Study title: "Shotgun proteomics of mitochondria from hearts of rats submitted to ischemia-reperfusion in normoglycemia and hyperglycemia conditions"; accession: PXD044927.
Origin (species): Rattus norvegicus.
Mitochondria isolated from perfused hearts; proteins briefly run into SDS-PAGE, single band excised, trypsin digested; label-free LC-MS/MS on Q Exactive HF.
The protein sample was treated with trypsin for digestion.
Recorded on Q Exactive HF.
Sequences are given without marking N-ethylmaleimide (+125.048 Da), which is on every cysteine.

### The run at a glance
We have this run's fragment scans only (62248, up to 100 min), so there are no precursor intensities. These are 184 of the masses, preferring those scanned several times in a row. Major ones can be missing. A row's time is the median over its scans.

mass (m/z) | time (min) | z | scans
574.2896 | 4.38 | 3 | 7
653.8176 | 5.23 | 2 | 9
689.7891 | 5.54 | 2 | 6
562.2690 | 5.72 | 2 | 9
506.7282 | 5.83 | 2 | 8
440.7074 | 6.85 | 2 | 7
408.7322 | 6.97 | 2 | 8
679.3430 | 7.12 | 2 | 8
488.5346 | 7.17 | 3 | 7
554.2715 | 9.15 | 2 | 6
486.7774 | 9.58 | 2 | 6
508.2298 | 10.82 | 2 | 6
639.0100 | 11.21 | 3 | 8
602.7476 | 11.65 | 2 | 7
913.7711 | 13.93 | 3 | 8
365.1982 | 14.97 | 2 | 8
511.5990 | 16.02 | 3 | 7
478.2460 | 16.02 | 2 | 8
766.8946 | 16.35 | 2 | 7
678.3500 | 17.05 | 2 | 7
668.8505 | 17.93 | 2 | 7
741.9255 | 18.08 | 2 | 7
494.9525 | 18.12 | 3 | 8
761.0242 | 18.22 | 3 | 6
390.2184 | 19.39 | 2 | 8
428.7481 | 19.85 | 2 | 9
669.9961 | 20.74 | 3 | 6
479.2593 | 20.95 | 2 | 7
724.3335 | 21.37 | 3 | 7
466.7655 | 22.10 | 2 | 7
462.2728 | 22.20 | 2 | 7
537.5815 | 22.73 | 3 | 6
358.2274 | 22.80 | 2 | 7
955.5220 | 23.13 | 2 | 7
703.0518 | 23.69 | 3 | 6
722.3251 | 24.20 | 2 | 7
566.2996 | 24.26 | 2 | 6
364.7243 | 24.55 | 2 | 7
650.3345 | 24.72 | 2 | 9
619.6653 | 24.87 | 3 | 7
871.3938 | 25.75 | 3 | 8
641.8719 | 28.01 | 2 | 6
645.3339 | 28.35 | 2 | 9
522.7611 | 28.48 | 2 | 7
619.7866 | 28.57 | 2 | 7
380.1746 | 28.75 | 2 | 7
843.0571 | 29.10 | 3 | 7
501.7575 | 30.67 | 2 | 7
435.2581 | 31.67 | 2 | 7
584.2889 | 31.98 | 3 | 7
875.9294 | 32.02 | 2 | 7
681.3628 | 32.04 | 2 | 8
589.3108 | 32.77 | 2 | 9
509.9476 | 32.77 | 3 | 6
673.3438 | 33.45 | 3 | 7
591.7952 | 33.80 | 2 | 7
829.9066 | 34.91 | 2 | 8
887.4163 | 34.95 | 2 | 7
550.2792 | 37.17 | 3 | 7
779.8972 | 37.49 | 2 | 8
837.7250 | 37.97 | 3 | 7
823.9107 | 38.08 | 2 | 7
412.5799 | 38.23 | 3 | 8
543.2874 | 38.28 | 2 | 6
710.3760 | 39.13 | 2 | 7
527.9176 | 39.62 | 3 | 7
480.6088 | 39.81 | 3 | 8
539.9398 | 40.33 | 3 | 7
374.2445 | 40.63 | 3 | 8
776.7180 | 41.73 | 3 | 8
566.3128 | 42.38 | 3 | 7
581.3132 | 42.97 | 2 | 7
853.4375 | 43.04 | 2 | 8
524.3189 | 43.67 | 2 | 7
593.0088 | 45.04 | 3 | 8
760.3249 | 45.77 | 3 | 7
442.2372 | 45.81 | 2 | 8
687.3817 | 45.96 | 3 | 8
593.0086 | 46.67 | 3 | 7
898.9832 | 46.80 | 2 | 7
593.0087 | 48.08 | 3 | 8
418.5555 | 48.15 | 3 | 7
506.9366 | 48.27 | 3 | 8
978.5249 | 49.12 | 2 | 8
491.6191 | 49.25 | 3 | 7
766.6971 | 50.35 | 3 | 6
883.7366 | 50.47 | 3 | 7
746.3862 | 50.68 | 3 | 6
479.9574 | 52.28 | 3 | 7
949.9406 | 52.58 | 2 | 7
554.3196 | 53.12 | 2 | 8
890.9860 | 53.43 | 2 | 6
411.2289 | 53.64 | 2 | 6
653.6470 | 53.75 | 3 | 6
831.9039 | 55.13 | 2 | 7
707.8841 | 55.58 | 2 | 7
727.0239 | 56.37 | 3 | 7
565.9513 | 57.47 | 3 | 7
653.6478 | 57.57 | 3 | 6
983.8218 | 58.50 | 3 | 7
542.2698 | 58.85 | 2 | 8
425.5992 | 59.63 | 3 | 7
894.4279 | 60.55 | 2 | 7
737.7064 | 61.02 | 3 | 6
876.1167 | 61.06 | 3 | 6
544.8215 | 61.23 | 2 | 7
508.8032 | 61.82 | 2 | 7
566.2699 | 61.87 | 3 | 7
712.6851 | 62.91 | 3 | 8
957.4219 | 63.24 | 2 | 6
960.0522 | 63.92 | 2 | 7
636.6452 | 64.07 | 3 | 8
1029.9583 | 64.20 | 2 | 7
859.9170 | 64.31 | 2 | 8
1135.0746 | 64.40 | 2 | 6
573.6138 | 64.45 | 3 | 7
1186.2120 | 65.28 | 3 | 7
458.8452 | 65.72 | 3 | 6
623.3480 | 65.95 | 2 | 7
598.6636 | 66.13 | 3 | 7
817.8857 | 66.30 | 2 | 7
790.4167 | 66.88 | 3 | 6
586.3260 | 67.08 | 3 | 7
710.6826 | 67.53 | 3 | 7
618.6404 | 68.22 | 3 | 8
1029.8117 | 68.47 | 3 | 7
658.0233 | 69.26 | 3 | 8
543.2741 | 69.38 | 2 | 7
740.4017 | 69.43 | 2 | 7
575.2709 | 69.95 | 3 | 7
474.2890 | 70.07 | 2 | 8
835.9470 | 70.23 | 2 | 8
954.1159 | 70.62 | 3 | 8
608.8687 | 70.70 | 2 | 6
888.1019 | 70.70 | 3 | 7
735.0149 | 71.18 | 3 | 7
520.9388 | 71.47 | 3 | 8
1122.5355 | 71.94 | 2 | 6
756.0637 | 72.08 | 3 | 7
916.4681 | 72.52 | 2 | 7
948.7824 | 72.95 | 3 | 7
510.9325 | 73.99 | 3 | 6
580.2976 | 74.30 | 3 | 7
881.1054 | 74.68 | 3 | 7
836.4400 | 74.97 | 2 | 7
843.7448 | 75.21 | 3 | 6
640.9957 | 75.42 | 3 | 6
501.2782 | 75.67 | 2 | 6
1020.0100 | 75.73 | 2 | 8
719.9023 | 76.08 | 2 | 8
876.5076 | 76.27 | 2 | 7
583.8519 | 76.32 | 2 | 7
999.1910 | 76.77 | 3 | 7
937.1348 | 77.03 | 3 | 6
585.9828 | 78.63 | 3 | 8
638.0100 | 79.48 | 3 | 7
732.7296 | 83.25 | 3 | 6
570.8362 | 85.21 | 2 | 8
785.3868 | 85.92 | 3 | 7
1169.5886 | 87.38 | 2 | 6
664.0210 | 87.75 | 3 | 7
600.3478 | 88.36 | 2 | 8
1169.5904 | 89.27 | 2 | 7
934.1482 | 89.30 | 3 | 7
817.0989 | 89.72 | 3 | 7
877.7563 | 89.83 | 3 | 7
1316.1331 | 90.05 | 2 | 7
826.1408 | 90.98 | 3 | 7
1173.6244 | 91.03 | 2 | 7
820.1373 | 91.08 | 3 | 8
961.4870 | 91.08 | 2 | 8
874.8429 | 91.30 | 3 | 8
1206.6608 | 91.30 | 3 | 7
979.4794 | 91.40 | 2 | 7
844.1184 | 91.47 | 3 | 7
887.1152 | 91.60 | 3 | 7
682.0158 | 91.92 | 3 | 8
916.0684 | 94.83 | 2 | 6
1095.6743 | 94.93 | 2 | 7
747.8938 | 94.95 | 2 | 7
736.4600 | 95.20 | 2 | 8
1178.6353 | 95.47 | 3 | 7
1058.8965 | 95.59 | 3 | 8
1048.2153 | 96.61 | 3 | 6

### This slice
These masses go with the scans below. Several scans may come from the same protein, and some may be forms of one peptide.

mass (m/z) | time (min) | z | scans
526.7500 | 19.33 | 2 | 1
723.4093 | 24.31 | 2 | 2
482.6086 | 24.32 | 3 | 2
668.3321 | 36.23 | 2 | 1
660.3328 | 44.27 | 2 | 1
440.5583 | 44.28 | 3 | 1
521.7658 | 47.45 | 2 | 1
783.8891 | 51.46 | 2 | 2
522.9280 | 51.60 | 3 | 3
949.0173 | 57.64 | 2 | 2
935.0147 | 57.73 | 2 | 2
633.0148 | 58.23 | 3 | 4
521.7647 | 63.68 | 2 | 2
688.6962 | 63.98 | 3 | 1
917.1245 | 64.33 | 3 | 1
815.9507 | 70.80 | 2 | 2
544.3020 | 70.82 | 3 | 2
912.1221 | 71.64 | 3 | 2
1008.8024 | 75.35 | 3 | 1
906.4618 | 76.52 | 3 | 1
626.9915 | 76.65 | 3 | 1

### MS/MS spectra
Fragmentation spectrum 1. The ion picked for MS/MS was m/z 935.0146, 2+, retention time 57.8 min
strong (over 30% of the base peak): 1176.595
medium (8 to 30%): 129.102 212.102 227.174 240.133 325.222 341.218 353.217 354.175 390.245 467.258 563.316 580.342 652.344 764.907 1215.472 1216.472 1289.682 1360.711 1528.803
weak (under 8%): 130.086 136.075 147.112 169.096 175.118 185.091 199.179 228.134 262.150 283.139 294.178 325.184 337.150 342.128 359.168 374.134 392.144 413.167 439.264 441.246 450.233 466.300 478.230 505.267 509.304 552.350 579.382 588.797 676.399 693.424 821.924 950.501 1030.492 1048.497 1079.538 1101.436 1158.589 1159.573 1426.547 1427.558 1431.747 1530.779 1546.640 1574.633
Identified fragments: y1+ +K at 147.112, y3+ +SR at 390.245, y4+ +D at 505.267, y8+ at 950.501, y9+ +E at 1079.538, y10+ +P at 1176.595, y10++ at 588.797, y11+ +I at 1289.682, y12+ +A at 1360.711, y13+ +A at 1431.747, y14+ +P at 1528.803, y14++ at 764.907, y15++ +N at 821.924, b2+ +IL at 227.174, b3+ +N at 341.218, b5+ +PA at 509.304, b6+ +A at 580.342, b7+ +I at 693.424, y1-H2O+ at 129.102, y1-NH3+ at 130.086, y10-H2O+ at 1158.589, y10-NH3+ at 1159.573, b6-NH3+ at 563.316, b7-NH3+ at 676.399, a2+ at 199.179, a6+ at 552.350, internal PA at 169.096, internal NP at 212.102, internal LN at 228.134, internal PAA at 240.133, internal NPA at 283.139, internal LNP at 325.184, internal PAAI at 353.217, internal NPAA at 354.175, internal DSR at 359.168
Proposed peptide: ILNPAAIPEGQFIDSRK (near certain)

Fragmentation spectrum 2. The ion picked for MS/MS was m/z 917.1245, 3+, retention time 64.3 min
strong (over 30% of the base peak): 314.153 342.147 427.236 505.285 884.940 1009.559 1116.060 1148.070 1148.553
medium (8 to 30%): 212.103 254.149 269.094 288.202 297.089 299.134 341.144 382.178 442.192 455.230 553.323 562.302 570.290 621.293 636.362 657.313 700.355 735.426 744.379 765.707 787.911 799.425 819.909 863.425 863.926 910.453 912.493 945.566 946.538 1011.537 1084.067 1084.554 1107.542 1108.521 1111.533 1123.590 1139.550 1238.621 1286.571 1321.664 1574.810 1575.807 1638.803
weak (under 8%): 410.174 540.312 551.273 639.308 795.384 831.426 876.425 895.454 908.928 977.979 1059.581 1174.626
Identified fragments: y2+ +LR at 288.202, y4+ +HQ at 553.323, y5+ +M[Oxidation] at 700.355, y6+ +V at 799.425, y7+ +L at 912.493, y8+ +P at 1009.559, y8++ at 505.285, y9+ +N at 1123.590, y9++ at 562.302, y10+ +D at 1238.621, y14+ at 1638.803, y14++ at 819.909, y15++ +S at 863.425, y17++ +TK at 977.979, y20++ +PNE at 1148.070, y20+++ at 765.707, b2+ +CI at 342.147, b3+ +I at 455.230, b6+ +PNE at 795.384, b9+ +TKS at 1111.533, y6-CH4SO+ at 735.426, y8-CH4SO+ at 945.566, y10-CH4SO+ at 1174.626, y11-CH4SO+ at 1321.664, y14-CH4SO+ at 1574.810, y14-CH4SO++ at 787.911, y15-CH4SO++ at 831.426, y20-CH4SO++ at 1116.060, y20-NH3++ at 1139.550, a2+ at 314.153, a3+ at 427.236, internal PN at 212.103, internal PGV at 254.149, internal PNE at 341.144, internal PNET at 442.192, internal PNETK at 570.290, y15++ M+1 at 863.926, y14-CH4SO+ M+1 at 1575.807
Proposed peptide: CIIPNETKSPGVM[Oxidation]DNPLVM[Oxidation]HQLR (near certain)

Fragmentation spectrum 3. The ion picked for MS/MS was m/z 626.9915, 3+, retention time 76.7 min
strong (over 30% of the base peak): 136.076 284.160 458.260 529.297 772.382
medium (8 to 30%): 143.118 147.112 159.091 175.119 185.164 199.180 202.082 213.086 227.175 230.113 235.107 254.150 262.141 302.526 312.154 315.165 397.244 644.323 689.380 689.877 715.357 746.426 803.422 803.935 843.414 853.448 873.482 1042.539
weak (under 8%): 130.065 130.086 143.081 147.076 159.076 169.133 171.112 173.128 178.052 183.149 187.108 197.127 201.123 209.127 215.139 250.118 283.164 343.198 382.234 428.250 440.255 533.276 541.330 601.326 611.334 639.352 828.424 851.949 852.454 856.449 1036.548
Identified fragments: y1+ +K at 147.112, y2+ +D at 262.141, y4+ +PV at 458.260, y5+ +A at 529.297, y6+ +D at 644.323, y7+ +A at 715.357, y8+ +G at 772.382, y9+ +A at 843.414, b2+ +LL at 227.175, b4+ +SN at 428.250, b5+ +L at 541.330, b8+ +FAN at 873.482, b9+ +Y at 1036.548, y1-NH3+ at 130.086, y3-H2O+ at 343.198, b8-NH3+ at 856.449, a2+ at 199.180, internal PV-CO at 169.133, internal LS-CO at 173.128, internal PV at 197.127, internal LS at 201.123, internal SN at 202.082, internal YA at 235.107, internal PVD at 312.154, internal LSN at 315.165, imm. Y at 136.076
Proposed peptide: LLSNLFANYAGADAPVDK (near certain)

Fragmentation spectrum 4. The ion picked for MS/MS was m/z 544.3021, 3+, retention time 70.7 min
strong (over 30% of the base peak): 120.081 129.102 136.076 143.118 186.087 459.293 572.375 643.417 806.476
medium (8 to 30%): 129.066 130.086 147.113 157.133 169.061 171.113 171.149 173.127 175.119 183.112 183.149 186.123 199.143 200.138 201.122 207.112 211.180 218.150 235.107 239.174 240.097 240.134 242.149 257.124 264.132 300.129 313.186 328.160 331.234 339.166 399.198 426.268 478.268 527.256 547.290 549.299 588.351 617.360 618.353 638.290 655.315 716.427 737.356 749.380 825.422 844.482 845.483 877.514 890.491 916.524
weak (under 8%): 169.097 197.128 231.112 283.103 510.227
Identified fragments: y1+ +K at 147.113, y2+ +A at 218.150, y3+ +L at 331.234, y5+ +GA at 459.293, y6+ +I at 572.375, y7+ +A at 643.417, y8+ +Y at 806.476, y9+ +A at 877.514, b2+ +GQ at 186.087, b3+ +N at 300.129, b4+ +V at 399.198, b5+ +Q at 527.256, b6+ +Q at 655.315, b8+ +VA at 825.422, y1-H2O+ at 129.102, y1-NH3+ at 130.086, y2-H2O+ at 200.138, y2-NH3+ at 201.122, b2-NH3+ at 169.061, b3-NH3+ at 283.103, b5-NH3+ at 510.227, b6-NH3+ at 638.290, b7-NH3+ at 737.356, internal GA at 129.066, internal VA-CO at 143.118, internal VA at 171.113, internal AY-CO at 207.112, internal AY at 235.107, internal AIG at 242.149, internal QQ at 257.124, internal AIGA at 313.186, imm. Y at 136.076
Proposed peptide: GQNVQQVAYAIGALAK (near certain)

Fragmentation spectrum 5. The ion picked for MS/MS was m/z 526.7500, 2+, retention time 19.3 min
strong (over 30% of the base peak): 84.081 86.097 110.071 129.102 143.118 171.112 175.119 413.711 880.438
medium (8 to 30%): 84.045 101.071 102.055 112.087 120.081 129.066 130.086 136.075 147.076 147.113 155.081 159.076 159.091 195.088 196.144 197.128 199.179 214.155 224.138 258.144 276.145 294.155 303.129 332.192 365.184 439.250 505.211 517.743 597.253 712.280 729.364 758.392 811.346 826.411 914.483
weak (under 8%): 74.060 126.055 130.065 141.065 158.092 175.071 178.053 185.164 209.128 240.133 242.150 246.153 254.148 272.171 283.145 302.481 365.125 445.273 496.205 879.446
Identified fragments: y1+ +R at 175.119, y4+ +GCH at 597.253, y5+ +D at 712.280, y6+ +V at 811.346, b2+ +QL at 242.150, y1-NH3+ at 158.092, b2-H2O+ at 224.138, a1+ at 101.071, a2+ at 214.155, prec-H2O++ at 517.743, imm. Q-NH3 at 84.045, imm. L/I at 86.097, imm. H at 110.071, imm. R-NH3 at 112.087
Proposed peptide: QLVDGCHR (near certain)

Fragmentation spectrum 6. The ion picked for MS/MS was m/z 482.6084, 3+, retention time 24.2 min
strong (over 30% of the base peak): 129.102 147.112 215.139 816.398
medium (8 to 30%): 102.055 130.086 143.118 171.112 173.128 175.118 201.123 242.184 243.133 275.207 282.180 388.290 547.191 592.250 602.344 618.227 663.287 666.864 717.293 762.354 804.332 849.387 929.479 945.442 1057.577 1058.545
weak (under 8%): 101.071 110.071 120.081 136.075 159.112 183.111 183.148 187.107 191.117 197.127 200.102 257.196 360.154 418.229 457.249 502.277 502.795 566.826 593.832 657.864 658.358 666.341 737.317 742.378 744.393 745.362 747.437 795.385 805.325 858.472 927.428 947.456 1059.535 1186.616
Identified fragments: y1+ +K at 147.112, y2+ +K at 275.207, y3+ +L at 388.290, y6+ +PFD at 747.437, y8++ +TR at 502.795, y9++ +Q at 566.826, y10++ +A at 602.344, y11++ +E at 666.864, b2+ +LE at 243.133, y1-H2O+ at 129.102, y1-NH3+ at 130.086, y2-H2O+ at 257.196, y10-NH3++ at 593.832, y11-H2O++ at 657.864, y11-NH3++ at 658.358, a2+ at 215.139, internal PFD at 360.154, internal AQTR at 457.249, internal TRPF at 502.277, imm. Q at 101.071, imm. E at 102.055, imm. F at 120.081
Proposed peptide: LEAQTRPFDLKK (near certain)

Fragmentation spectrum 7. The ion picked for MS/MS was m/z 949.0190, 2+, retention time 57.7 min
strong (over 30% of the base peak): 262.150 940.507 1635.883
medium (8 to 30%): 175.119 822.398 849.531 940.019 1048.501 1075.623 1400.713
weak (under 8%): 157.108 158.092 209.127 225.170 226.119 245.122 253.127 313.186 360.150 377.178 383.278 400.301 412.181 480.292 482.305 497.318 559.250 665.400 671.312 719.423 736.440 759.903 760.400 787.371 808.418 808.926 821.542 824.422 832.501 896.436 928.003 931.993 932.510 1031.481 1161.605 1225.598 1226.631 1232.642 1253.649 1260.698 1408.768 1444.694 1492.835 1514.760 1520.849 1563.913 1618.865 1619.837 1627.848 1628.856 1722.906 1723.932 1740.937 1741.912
Identified fragments: y1+ +R at 175.119, y2+ +S at 262.150, y3+ +D at 377.178, y7+ at 822.398, y9+ +PE at 1048.501, y10+ +I at 1161.605, y11+ +A at 1232.642, y13+ +PA at 1400.713, y14+ +N at 1514.760, y15+ +L at 1627.848, y16+ +I at 1740.937, b3+ +RIL at 383.278, b4+ +N at 497.318, b6+ +PA at 665.400, b7+ +A at 736.440, b8+ +I at 849.531, b10+ +PE at 1075.623, b12+ +GQ at 1260.698, b14+ +FI at 1520.849, b15+ +D at 1635.883, b16+ +S at 1722.906, y1-H2O+ at 157.108, y1-NH3+ at 158.092, y2-NH3+ at 245.122, y3-NH3+ at 360.150, y9-NH3+ at 1031.481, y16-NH3+ at 1723.932, b4-NH3+ at 480.292, b7-NH3+ at 719.423, b8-NH3+ at 832.501, b15-NH3+ at 1618.865, prec-H2O++ at 940.019, prec-NH3++ at 940.507, internal PEGQ at 412.181, internal PEGQF at 559.250, y15+ M+1 at 1628.856
Proposed peptide: RILNPAAIPEGQFIDSR (near certain)

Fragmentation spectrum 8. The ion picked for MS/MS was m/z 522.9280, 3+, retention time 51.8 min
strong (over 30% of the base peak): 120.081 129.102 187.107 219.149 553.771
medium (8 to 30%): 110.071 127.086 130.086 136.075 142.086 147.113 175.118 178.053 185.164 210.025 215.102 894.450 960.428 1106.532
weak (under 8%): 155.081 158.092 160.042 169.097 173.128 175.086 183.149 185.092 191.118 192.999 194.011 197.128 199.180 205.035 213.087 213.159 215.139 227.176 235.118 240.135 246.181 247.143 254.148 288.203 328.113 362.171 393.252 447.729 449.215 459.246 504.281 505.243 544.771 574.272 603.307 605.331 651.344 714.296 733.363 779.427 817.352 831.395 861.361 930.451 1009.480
Identified fragments: y1+ +K at 147.113, y2+ +V at 246.181, y3+ +F at 393.252, y3++ at 197.128, y6+ +KEE at 779.427, y7+ +D at 894.450, y7++ at 447.729, y8+ +D at 1009.480, y8++ at 505.243, y9+ +P at 1106.532, y9++ at 553.771, y10++ +V at 603.307, b2+ +DV at 215.102, b3+ +F at 362.171, y1-H2O+ at 129.102, y1-NH3+ at 130.086, y4-H2O+ at 504.281, y9-H2O++ at 544.771, a2+ at 187.107, internal PD-CO at 185.092, internal PD at 213.087, internal VF-CO at 219.149, internal VF at 247.143, internal PDD at 328.113, internal PDDKEE at 714.296, imm. F at 120.081
Proposed peptide: DVFVPDDKEEFVK (near certain)

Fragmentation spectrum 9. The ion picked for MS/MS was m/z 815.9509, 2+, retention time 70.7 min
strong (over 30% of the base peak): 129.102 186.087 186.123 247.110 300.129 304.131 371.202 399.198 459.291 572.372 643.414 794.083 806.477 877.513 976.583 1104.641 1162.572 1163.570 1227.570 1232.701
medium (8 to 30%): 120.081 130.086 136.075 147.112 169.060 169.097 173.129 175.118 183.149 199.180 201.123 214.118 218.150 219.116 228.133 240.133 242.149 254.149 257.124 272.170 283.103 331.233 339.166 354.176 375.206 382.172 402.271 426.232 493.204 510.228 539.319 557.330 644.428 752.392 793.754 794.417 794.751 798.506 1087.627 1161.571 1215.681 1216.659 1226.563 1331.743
The same neutral mass as scan 4, at another charge and at about the same time. Recurring here: scan 4's y1+, y2+, y3+, y5+, y6+, y7+, y8+ and y9+.
Identified fragments: y1+ +K at 147.112, y2+ +A at 218.150, y3+ +L at 331.233, y4+ +A at 402.271, y5+ +G at 459.291, y6+ +I at 572.372, y7+ +A at 643.414, y8+ +Y at 806.477, y9+ +A at 877.513, y10+ +V at 976.583, y11+ +Q at 1104.641, y12+ +Q at 1232.701, b2+ +GQ at 186.087, b3+ +N at 300.129, b4+ +V at 399.198, y1-H2O+ at 129.102, y1-NH3+ at 130.086, y2-NH3+ at 201.123, y12-NH3+ at 1215.681, b2-NH3+ at 169.060, b3-NH3+ at 283.103, b4-NH3+ at 382.172, b5-NH3+ at 510.228, a4+ at 371.202, internal NV-CO at 186.123, internal NV at 214.118, internal VQ at 228.133, internal AIG at 242.149, internal QQ at 257.124, imm. Y at 136.075
Proposed peptide: GQNVQQVAYAIGALAK (near certain)

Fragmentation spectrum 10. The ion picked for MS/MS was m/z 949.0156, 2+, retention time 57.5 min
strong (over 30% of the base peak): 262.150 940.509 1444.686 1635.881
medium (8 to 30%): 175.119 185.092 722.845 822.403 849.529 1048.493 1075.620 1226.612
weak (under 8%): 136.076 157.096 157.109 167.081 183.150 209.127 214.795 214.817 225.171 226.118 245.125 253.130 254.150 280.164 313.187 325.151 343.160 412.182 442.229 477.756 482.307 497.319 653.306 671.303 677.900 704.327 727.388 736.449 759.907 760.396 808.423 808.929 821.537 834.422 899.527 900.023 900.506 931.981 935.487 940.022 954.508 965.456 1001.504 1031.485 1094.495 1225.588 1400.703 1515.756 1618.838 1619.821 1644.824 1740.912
Same precursor as scan 7 and at about the same time. The peaks in common include scan 7's b10+, b15+, y1+, y2+, y7+, y9+, y13+ and y16+.
Identified fragments: y1+ +R at 175.119, y2+ +S at 262.150, y7+ at 822.403, y9+ +PE at 1048.493, y13+ at 1400.703, y16+ +ILN at 1740.912, b4+ at 497.319, b7+ +PAA at 736.449, b8+ +I at 849.529, b10+ +PE at 1075.620, b15+ at 1635.881, y1-H2O+ at 157.109, y2-NH3+ at 245.125, y9-NH3+ at 1031.485, b15-NH3+ at 1618.838, a8+ at 821.537, prec-H2O++ at 940.022, prec-NH3++ at 940.509, internal PEGQ at 412.182
Proposed peptide: RILNPAAIPEGQFIDSR (very likely)

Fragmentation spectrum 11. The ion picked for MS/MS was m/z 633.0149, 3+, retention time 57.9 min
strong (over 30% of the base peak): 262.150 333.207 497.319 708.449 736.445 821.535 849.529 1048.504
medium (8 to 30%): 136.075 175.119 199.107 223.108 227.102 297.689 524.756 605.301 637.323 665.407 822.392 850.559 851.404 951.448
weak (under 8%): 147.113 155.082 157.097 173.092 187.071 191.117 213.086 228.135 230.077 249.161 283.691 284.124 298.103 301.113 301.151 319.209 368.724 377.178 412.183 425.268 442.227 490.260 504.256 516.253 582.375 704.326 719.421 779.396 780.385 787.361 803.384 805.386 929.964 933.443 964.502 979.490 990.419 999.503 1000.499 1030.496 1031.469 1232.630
The same neutral mass as scan 7, in a different charge state and at about the same time. The peaks in common include scan 7's b6+, b7+, b8+, y1+, y2+, y3+, y9+ and y11+.
Identified fragments: y1+ +R at 175.119, y2+ +S at 262.150, y3+ +D at 377.178, y4+ +I at 490.260, y5+ +F at 637.323, y8+ +EGQ at 951.448, y9+ +P at 1048.504, y9++ at 524.756, y11+ +AI at 1232.630, b4+ at 497.319, b4++ at 249.161, b5++ +P at 297.689, b6+ +A at 665.407, b6++ at 333.207, b7+ +A at 736.445, b7++ at 368.724, b8+ +I at 849.529, b8++ at 425.268, y7-NH3+ at 805.386, y8-H2O+ at 933.443, y9-H2O+ at 1030.496, y9-NH3+ at 1031.469, b7-NH3+ at 719.421, a7+ at 708.449, a8+ at 821.535, internal EG at 187.071, internal PE-CO at 199.107, internal PE at 227.102, internal LN at 228.135, internal PEG at 284.124, internal PEGQ at 412.183
Proposed peptide: RILNPAAIPEGQFIDSR (near certain)

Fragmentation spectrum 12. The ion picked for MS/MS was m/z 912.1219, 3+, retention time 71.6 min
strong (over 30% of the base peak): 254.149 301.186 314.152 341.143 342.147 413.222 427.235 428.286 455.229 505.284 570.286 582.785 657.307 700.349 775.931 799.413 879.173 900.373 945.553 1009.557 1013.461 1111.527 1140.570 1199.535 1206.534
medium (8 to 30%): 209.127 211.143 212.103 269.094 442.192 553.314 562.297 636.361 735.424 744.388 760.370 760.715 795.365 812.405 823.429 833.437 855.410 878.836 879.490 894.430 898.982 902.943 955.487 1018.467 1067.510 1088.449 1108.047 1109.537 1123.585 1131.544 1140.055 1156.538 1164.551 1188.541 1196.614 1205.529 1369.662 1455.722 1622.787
Identified fragments: y4+ at 553.314, y5+ +M[Oxidation] at 700.349, y6+ +V at 799.413, y8+ +PL at 1009.557, y8++ at 505.284, y9+ +N at 1123.585, y9++ at 562.297, y11+ +MD at 1369.662, y14+ +PGV at 1622.787, y15++ +S at 855.410, y20++ at 1140.055, y20+++ at 760.370, y21++ +I at 1196.614, b2+ +CI at 342.147, b3+ +I at 455.229, b6+ +PNE at 795.365, b9+ +TKS at 1111.527, y8-CH4SO+ at 945.553, y20-NH3++ at 1131.544, a2+ at 314.152, a3+ at 427.235, internal PGV at 254.149, internal PNE at 341.143, internal PNET at 442.192, internal PNETK at 570.286
Proposed peptide: CIIPNETKSPGVMDNPLVM[Oxidation]HQLR picked at isotope +1 (near certain)

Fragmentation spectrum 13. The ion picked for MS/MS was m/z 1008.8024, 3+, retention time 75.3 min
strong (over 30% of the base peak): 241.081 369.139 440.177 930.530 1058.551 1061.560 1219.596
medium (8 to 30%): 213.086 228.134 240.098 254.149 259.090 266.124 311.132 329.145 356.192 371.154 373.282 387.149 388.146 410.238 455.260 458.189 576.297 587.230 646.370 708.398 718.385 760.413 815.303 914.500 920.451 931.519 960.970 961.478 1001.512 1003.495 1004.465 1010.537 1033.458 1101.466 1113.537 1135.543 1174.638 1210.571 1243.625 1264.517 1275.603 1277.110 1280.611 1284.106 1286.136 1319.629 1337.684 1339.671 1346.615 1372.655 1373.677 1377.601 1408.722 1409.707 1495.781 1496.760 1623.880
Identified fragments: y3+ +LLK at 373.282, y6+ +SAD at 646.370, y7+ +N at 760.413, y9+ +GL at 930.530, y10+ +M at 1061.560, y11+ +L at 1174.638, y14+ +SAY at 1495.781, y15+ +K at 1623.880, y21++ at 1113.537, y23++ +PD at 1219.596, y24++ +E at 1284.106, y25++ +A at 1319.629, b2+ +EE at 259.090, b3+ +Q at 387.149, b4+ +A at 458.189, b5+ +E at 587.230, y18-NH3++ at 961.478, y23-H2O++ at 1210.571, y24-NH3++ at 1275.603, b2-H2O+ at 241.081, b3-H2O+ at 369.139, b4-H2O+ at 440.177, internal PD at 213.086, internal LN at 228.134, internal EQA-H2O at 311.132, internal EQA at 329.145, internal PDGT at 371.154, internal NSAD at 388.146
Proposed peptide: EEQAEPDGTEEADKSAYLMGLNSADLLK (very likely)

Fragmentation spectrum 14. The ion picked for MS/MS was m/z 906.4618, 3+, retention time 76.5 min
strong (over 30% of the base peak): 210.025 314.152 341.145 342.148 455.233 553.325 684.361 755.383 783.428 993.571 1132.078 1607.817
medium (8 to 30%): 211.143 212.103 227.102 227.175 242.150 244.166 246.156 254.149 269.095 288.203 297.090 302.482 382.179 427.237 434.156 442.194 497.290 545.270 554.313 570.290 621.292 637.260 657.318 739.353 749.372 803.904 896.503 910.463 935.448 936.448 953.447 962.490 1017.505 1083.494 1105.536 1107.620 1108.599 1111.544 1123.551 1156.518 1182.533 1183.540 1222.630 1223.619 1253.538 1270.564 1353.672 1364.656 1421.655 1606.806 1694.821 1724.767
Against scan 2, this peptide measures about 31.99 Da lighter. Shared peaks include scan 2's b2+, b3+, b9+, y2+ and y4+. Moved by the same mass, divided by the ion's charge: scan 2's y14+ to 1606.806, y14++ to 803.904, y20++ to 1132.078.
Identified fragments: y2+ +LR at 288.203, y4+ +HQ at 553.325, y5+ +M at 684.361, y6+ +V at 783.428, y7+ +L at 896.503, y8+ +P at 993.571, y8++ at 497.290, y9+ +N at 1107.620, y9++ at 554.313, y10+ +D at 1222.630, y11+ +M at 1353.672, y13++ +GV at 755.383, y14+ +P at 1606.806, y14++ at 803.904, y20++ at 1132.078, b2+ +CI at 342.148, b3+ +I at 455.233, b9+ at 1111.544, b15+ at 1724.767, b18++ +PLV at 1017.505, y20-NH3++ at 1123.551, b13-H2O++ at 739.353, a2+ at 314.152, a3+ at 427.237, internal IP at 211.143, internal PN at 212.103, internal II at 227.175, internal QL at 242.150, internal PGV at 254.149, internal PNE at 341.145, internal PNET at 442.194, internal PNETK at 570.290, internal PNETKS at 657.318, y14+ M+1 at 1607.817
Proposed peptide: CIIPNETKSPGVMDNPLVMHQLR (near certain)

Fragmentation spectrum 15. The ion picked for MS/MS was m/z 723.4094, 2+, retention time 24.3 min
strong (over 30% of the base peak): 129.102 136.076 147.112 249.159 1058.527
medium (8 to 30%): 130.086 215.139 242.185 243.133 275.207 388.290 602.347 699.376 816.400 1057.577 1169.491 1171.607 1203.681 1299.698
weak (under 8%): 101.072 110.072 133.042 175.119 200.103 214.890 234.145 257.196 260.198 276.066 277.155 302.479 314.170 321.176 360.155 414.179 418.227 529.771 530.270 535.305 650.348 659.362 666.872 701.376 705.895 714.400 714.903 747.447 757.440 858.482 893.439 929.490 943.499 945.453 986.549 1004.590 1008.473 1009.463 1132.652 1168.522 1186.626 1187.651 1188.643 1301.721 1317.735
Same neutral mass as scan 6, in a different charge state and at about the same time. Shared peaks include scan 6's b2+, y1+, y2+, y3+, y6+, y10++ and y11++.
Identified fragments: y1+ +K at 147.112, y2+ +K at 275.207, y3+ +L at 388.290, y6+ +PFD at 747.447, y8+ +TR at 1004.590, y9+ +Q at 1132.652, y10+ +A at 1203.681, y10++ at 602.347, y11++ +E at 666.872, b2+ +LE at 243.133, b3+ +A at 314.170, b6+ +QTR at 699.376, b8+ +PF at 943.499, b9+ +D at 1058.527, b9++ at 529.771, b10+ +L at 1171.607, b11+ +K at 1299.698, b11++ at 650.348, y1-H2O+ at 129.102, y1-NH3+ at 130.086, y2-H2O+ at 257.196, a2+ at 215.139, prec-H2O++ at 714.400, prec-NH3++ at 714.903, internal AQ at 200.103, internal LK at 242.185, internal PFD at 360.155, imm. Q at 101.072, b9++ M+1 at 530.270
Proposed peptide: LEAQTRPFDLKK (near certain)

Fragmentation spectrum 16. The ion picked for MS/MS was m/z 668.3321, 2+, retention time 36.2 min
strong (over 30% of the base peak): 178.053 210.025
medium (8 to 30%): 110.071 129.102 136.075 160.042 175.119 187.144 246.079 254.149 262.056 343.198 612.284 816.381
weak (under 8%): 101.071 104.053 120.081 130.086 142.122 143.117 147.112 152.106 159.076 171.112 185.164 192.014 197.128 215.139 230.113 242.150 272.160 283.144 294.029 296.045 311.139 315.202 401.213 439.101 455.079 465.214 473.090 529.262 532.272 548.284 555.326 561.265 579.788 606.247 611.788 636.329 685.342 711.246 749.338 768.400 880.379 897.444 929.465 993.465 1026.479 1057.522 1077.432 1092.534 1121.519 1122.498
Identified fragments: y1+ +K at 147.112, y4+ +GNM[Oxidation] at 465.214, y5+ +F at 612.284, y6+ +H at 749.338, y7+ +M at 880.379, y8+ +I at 993.465, y10+ +GA at 1121.519, y10++ at 561.265, y11++ +T at 611.788, b2+ +LT at 215.139, b3+ +G at 272.160, b4+ +A at 343.198, y1-H2O+ at 129.102, y1-NH3+ at 130.086, y4-CH4SO+ at 401.213, y5-CH4SO+ at 548.284, y6-CH4SO+ at 685.342, y7-CH4SO+ at 816.381, y8-CH4SO+ at 929.465, y10-CH4SO+ at 1057.522, y10-CH4SO++ at 529.262, y11-CH4SO++ at 579.788, b2-H2O+ at 197.128, b3-H2O+ at 254.149, a2+ at 187.144, a4+ at 315.202, prec-CH4SO++ at 636.329, internal TGA at 230.113, internal GAI at 242.150, imm. M at 104.053, imm. H at 110.071, imm. F at 120.081
Proposed peptide: LTGAIMHFGNM[Oxidation]K (very likely) / LTGAIMHYGNMK (long shot)
More than one sequence is compatible with the scan.

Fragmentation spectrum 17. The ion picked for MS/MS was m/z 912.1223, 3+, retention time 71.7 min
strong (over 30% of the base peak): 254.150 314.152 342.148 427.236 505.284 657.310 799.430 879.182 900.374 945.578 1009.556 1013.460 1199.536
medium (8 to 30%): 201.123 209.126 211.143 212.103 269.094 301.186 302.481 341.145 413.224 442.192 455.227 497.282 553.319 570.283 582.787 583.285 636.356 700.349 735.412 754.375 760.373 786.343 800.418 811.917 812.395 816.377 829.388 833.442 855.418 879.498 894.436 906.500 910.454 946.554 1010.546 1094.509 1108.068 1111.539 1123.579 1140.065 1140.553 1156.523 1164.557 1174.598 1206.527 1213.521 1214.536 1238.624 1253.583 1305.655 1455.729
Identified fragments: y4+ at 553.319, y5+ +M[Oxidation] at 700.349, y6+ +V at 799.430, y8+ +PL at 1009.556, y8++ at 505.284, y10+ +DN at 1238.624, y14++ at 811.917, y15++ +S at 855.418, y20++ at 1140.065, y20+++ at 760.373, b2+ +CI at 342.148, b3+ +I at 455.227, b9+ at 1111.539, y5-CH4SO+ at 636.356, y13-H2O++ at 754.375, y16-H2O++ at 910.454, y20-CH4SO++ at 1108.068, b9-NH3+ at 1094.509, a2+ at 314.152, a3+ at 427.236, internal PGV at 254.150, internal PNE at 341.145, internal PNET at 442.192, internal PNETK at 570.283
Proposed peptide: CIIPNETKSPGVMDNPLVM[Oxidation]HQLR picked at isotope +1 (very likely)

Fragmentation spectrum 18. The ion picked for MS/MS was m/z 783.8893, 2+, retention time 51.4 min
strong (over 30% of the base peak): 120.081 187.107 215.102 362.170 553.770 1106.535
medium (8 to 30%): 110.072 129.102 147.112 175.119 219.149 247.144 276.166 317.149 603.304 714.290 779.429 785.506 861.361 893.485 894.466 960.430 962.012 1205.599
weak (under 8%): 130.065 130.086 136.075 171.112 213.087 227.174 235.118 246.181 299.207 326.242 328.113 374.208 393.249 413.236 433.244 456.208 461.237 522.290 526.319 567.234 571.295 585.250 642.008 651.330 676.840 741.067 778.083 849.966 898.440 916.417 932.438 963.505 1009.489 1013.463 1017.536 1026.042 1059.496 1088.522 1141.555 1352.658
The same neutral mass as scan 8, at another charge and at about the same time. The peaks in common include that scan's y2+, y3+, y6+, y7+, y8+, y9+, y9++ and y10++.
Identified fragments: y1+ +K at 147.112, y2+ +V at 246.181, y3+ +F at 393.249, y4+ +E at 522.290, y5+ +E at 651.330, y6+ +K at 779.429, y7+ +D at 894.466, y8+ +D at 1009.489, y9+ +P at 1106.535, y9++ at 553.770, y10+ +V at 1205.599, y10++ at 603.304, y11+ +F at 1352.658, y11++ at 676.840, b2+ +DV at 215.102, b3+ +F at 362.170, b4+ +V at 461.237, y1-H2O+ at 129.102, y1-NH3+ at 130.086, y9-H2O+ at 1088.522, a2+ at 187.107, a4+ at 433.244, internal PD at 213.087, internal VF-CO at 219.149, internal VF at 247.144, internal PDD at 328.113, internal PDDK at 456.208, internal PDDKE at 585.250, internal PDDKEE at 714.290, imm. F at 120.081
Proposed peptide: DVFVPDDKEEFVK (near certain)

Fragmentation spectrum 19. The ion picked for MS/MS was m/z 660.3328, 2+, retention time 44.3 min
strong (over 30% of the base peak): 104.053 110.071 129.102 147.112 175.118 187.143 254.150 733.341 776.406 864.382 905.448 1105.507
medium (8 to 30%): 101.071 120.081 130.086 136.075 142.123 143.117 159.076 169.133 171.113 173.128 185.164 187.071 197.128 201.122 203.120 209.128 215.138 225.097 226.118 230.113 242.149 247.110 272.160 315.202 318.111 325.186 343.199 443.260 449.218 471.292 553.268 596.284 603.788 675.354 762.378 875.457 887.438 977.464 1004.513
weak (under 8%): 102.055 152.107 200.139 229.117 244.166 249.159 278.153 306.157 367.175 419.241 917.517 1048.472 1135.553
Against scan 16, the neutral mass is about 16.00 Da lighter. Recurring here: that scan's b2+, b3+, b4+ and y1+. Moved by the same mass: scan 16's y4+ to 449.218, y5+ to 596.284, y6+ to 733.341, y7+ to 864.382, y8+ to 977.464.
Identified fragments: y1+ +K at 147.112, y2+ +M at 278.153, y4+ +GN at 449.218, y5+ +F at 596.284, y6+ +H at 733.341, y6++ at 367.175, y7+ +M at 864.382, y8+ +I at 977.464, y10++ +GA at 553.268, y11++ +T at 603.788, b2+ +LT at 215.138, b3+ +G at 272.160, b4+ +A at 343.199, y1-H2O+ at 129.102, y1-NH3+ at 130.086, b2-H2O+ at 197.128, b3-H2O+ at 254.150, b4-H2O+ at 325.186, a2+ at 187.143, a3+ at 244.166, a4+ at 315.202, internal TG at 159.076, internal TGA at 230.113, internal GAI at 242.149, imm. M at 104.053, imm. H at 110.071, imm. F at 120.081
Proposed peptide: LTGAIMHFGNMK (near certain)

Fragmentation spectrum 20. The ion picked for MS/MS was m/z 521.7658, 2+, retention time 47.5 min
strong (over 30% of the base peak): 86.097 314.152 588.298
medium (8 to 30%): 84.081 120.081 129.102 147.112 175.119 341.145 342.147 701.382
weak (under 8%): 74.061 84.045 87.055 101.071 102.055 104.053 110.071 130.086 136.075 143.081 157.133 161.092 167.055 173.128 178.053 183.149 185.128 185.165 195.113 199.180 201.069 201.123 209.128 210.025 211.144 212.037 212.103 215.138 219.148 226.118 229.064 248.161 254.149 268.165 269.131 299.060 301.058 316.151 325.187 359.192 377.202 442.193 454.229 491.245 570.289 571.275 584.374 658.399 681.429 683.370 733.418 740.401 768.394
Identified fragments: y1+ +K at 147.112, y2+ +T at 248.161, y3+ +E at 377.202, y4+ +N at 491.245, y5+ +P at 588.298, y6+ +I at 701.382, b2+ +CI at 342.147, y1-H2O+ at 129.102, y1-NH3+ at 130.086, y3-H2O+ at 359.192, y5-H2O+ at 570.289, y5-NH3+ at 571.275, y6-H2O+ at 683.370, a1+ at 201.069, a2+ at 314.152, internal IP-CO at 183.149, internal IP at 211.144, internal PN at 212.103, internal IPN at 325.187, internal PNE at 341.145, internal PNET at 442.193, internal IPNE at 454.229, imm. T at 74.061, imm. E-H2O at 84.045, imm. K-NH3 at 84.081, imm. L/I at 86.097, imm. N at 87.055, imm. E at 102.055
Proposed peptide: CIIPNETK (toss-up) / CLIPNETK (toss-up)
Mass alone cannot separate the I and L versions.

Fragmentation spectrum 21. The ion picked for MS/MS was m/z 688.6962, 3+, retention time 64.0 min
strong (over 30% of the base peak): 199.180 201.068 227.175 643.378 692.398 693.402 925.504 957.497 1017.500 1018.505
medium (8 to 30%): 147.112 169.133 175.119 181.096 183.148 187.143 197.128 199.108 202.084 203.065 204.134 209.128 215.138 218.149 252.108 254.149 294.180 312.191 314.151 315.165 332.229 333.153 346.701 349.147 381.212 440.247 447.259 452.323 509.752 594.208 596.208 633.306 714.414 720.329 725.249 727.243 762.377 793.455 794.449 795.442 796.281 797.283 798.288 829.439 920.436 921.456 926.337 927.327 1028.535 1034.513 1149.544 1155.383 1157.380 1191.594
Relative to scan 3, this peptide measures about 185.11 Da heavier. Recurring here: scan 3's b2+ and y1+. Shifted by that mass: that scan's y2+ to 447.259 (y4+ here), y4+ to 643.378 (y6+ here), y5+ to 714.414 (y7+ here), y6+ to 829.439 (y8+ here), y8+ to 957.497 (y10+ here).
Identified fragments: y1+ +K at 147.112, y2+ +G at 204.134, y3+ +K at 332.229, y4+ +D at 447.259, y6+ +PV at 643.378, y7+ +A at 714.414, y8+ +D at 829.439, y10+ +GA at 957.497, y11+ +A at 1028.535, y12+ +Y at 1191.594, y15++ +FAN at 762.377, b2+ +LL at 227.175, a2+ at 199.180, internal LSN at 315.165, internal FAN at 333.153, internal ANY at 349.147, internal PVDK at 440.247
Proposed peptide: LLSNLFANYAGADAPVDKGK (near certain)

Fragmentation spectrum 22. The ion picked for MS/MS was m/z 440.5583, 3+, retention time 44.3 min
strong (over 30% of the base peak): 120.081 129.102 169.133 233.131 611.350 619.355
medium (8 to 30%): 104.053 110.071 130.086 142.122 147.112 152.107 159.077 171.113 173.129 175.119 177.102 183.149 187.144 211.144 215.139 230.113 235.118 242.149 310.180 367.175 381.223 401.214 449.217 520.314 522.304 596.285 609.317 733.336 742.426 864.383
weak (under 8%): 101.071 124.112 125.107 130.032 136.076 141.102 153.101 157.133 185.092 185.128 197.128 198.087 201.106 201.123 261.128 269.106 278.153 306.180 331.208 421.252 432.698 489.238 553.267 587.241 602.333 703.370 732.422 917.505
The same neutral mass as scan 19, at another charge and at about the same time. Recurring here: scan 19's y1+, y2+, y4+, y5+, y6+, y6++, y7+ and y10++.
Identified fragments: y1+ +K at 147.112, y2+ +M at 278.153, y4+ +GN at 449.217, y5+ +F at 596.285, y6+ +H at 733.336, y6++ at 367.175, y7+ +M at 864.383, y7++ at 432.698, y8++ +I at 489.238, y10++ +GA at 553.267, b2+ +LT at 215.139, y1-H2O+ at 129.102, y1-NH3+ at 130.086, y2-NH3+ at 261.128, b2-H2O+ at 197.128, a2+ at 187.144, internal TGA at 230.113, internal GAI at 242.149, imm. M at 104.053, imm. H at 110.071, imm. F at 120.081
Proposed peptide: LTGAIMHFGNMK (near certain)

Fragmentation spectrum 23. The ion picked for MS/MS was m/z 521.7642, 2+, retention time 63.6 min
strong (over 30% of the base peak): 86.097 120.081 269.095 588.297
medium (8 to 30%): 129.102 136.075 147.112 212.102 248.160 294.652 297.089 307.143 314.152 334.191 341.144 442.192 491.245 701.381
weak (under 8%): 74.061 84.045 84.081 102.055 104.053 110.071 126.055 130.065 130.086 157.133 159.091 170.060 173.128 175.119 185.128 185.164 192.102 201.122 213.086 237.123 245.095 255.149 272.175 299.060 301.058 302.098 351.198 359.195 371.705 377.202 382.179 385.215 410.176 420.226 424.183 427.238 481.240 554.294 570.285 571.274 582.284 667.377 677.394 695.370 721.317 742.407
Identified fragments: y1+ +K at 147.112, y2+ +T at 248.160, y3+ +E at 377.202, y4+ +N at 491.245, y5+ +P at 588.297, y5++ at 294.652, y6+ +I at 701.381, y6++ at 351.198, y1-H2O+ at 129.102, y1-NH3+ at 130.086, y3-H2O+ at 359.195, y4-H2O++ at 237.123, y5-H2O+ at 570.285, y5-NH3+ at 571.274, a2+ at 314.152, a3+ at 427.238, internal PN at 212.102, internal PNE at 341.144, internal PNET at 442.192, imm. T at 74.061, imm. E-H2O at 84.045, imm. K-NH3 at 84.081, imm. L/I at 86.097, imm. E at 102.055
Proposed peptide: CIIPNETK (toss-up) / CLIPNETK (toss-up)
Mass alone cannot separate the I and L versions.

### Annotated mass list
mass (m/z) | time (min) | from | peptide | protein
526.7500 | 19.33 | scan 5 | QLVDGCHR | Snta1
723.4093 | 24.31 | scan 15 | LEAQTRPFDLKK | Myh7
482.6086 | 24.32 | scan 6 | LEAQTRPFDLKK | Myh7
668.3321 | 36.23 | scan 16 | LTGAIMHFGNM[Oxidation]K | Myh7
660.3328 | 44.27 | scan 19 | LTGAIMHFGNMK | Myh7
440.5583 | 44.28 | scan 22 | LTGAIMHFGNMK | Myh7
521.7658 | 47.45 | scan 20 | CIIPNETK (I or L uncertain) | Myh7 (or a close relative)
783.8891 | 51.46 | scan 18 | DVFVPDDKEEFVK | Myh7
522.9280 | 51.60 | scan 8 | DVFVPDDKEEFVK | Myh7
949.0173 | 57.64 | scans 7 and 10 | RILNPAAIPEGQFIDSR | Myh7
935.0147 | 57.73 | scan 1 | ILNPAAIPEGQFIDSRK | Myh7
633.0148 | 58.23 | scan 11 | RILNPAAIPEGQFIDSR | Myh7
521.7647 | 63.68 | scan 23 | CIIPNETK (I or L uncertain) | Myh7 (or a close relative)
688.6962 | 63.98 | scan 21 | LLSNLFANYAGADAPVDKGK | Myh7
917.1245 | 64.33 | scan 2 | CIIPNETKSPGVM[Oxidation]DNPLVM[Oxidation]HQLR | Myh7
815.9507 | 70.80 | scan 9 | GQNVQQVAYAIGALAK | Myh7
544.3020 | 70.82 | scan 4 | GQNVQQVAYAIGALAK | Myh7
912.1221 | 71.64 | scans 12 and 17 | CIIPNETKSPGVMDNPLVM[Oxidation]HQLR picked at isotope +1 | Myh7
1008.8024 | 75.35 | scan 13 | EEQAEPDGTEEADKSAYLMGLNSADLLK | Myh7
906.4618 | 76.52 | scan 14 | CIIPNETKSPGVMDNPLVMHQLR | Myh7
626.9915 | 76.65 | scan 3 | LLSNLFANYAGADAPVDK | Myh7

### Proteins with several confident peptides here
- Scans 1, 2, 3, 4, 6, 7, 8, 9, 10, 11, 12, 13, 14, 15, 16, 17, 18, 19, 20, 21, 22 and 23: 11 peptides of Myosin-7 (Myh7, P02564). These scans cover residues 24-48, 352-363, 370-397, 414-429, 616-635, 672-694 and 723-740 of its 1935 residues. 1 of the peptides could also come from a close relative.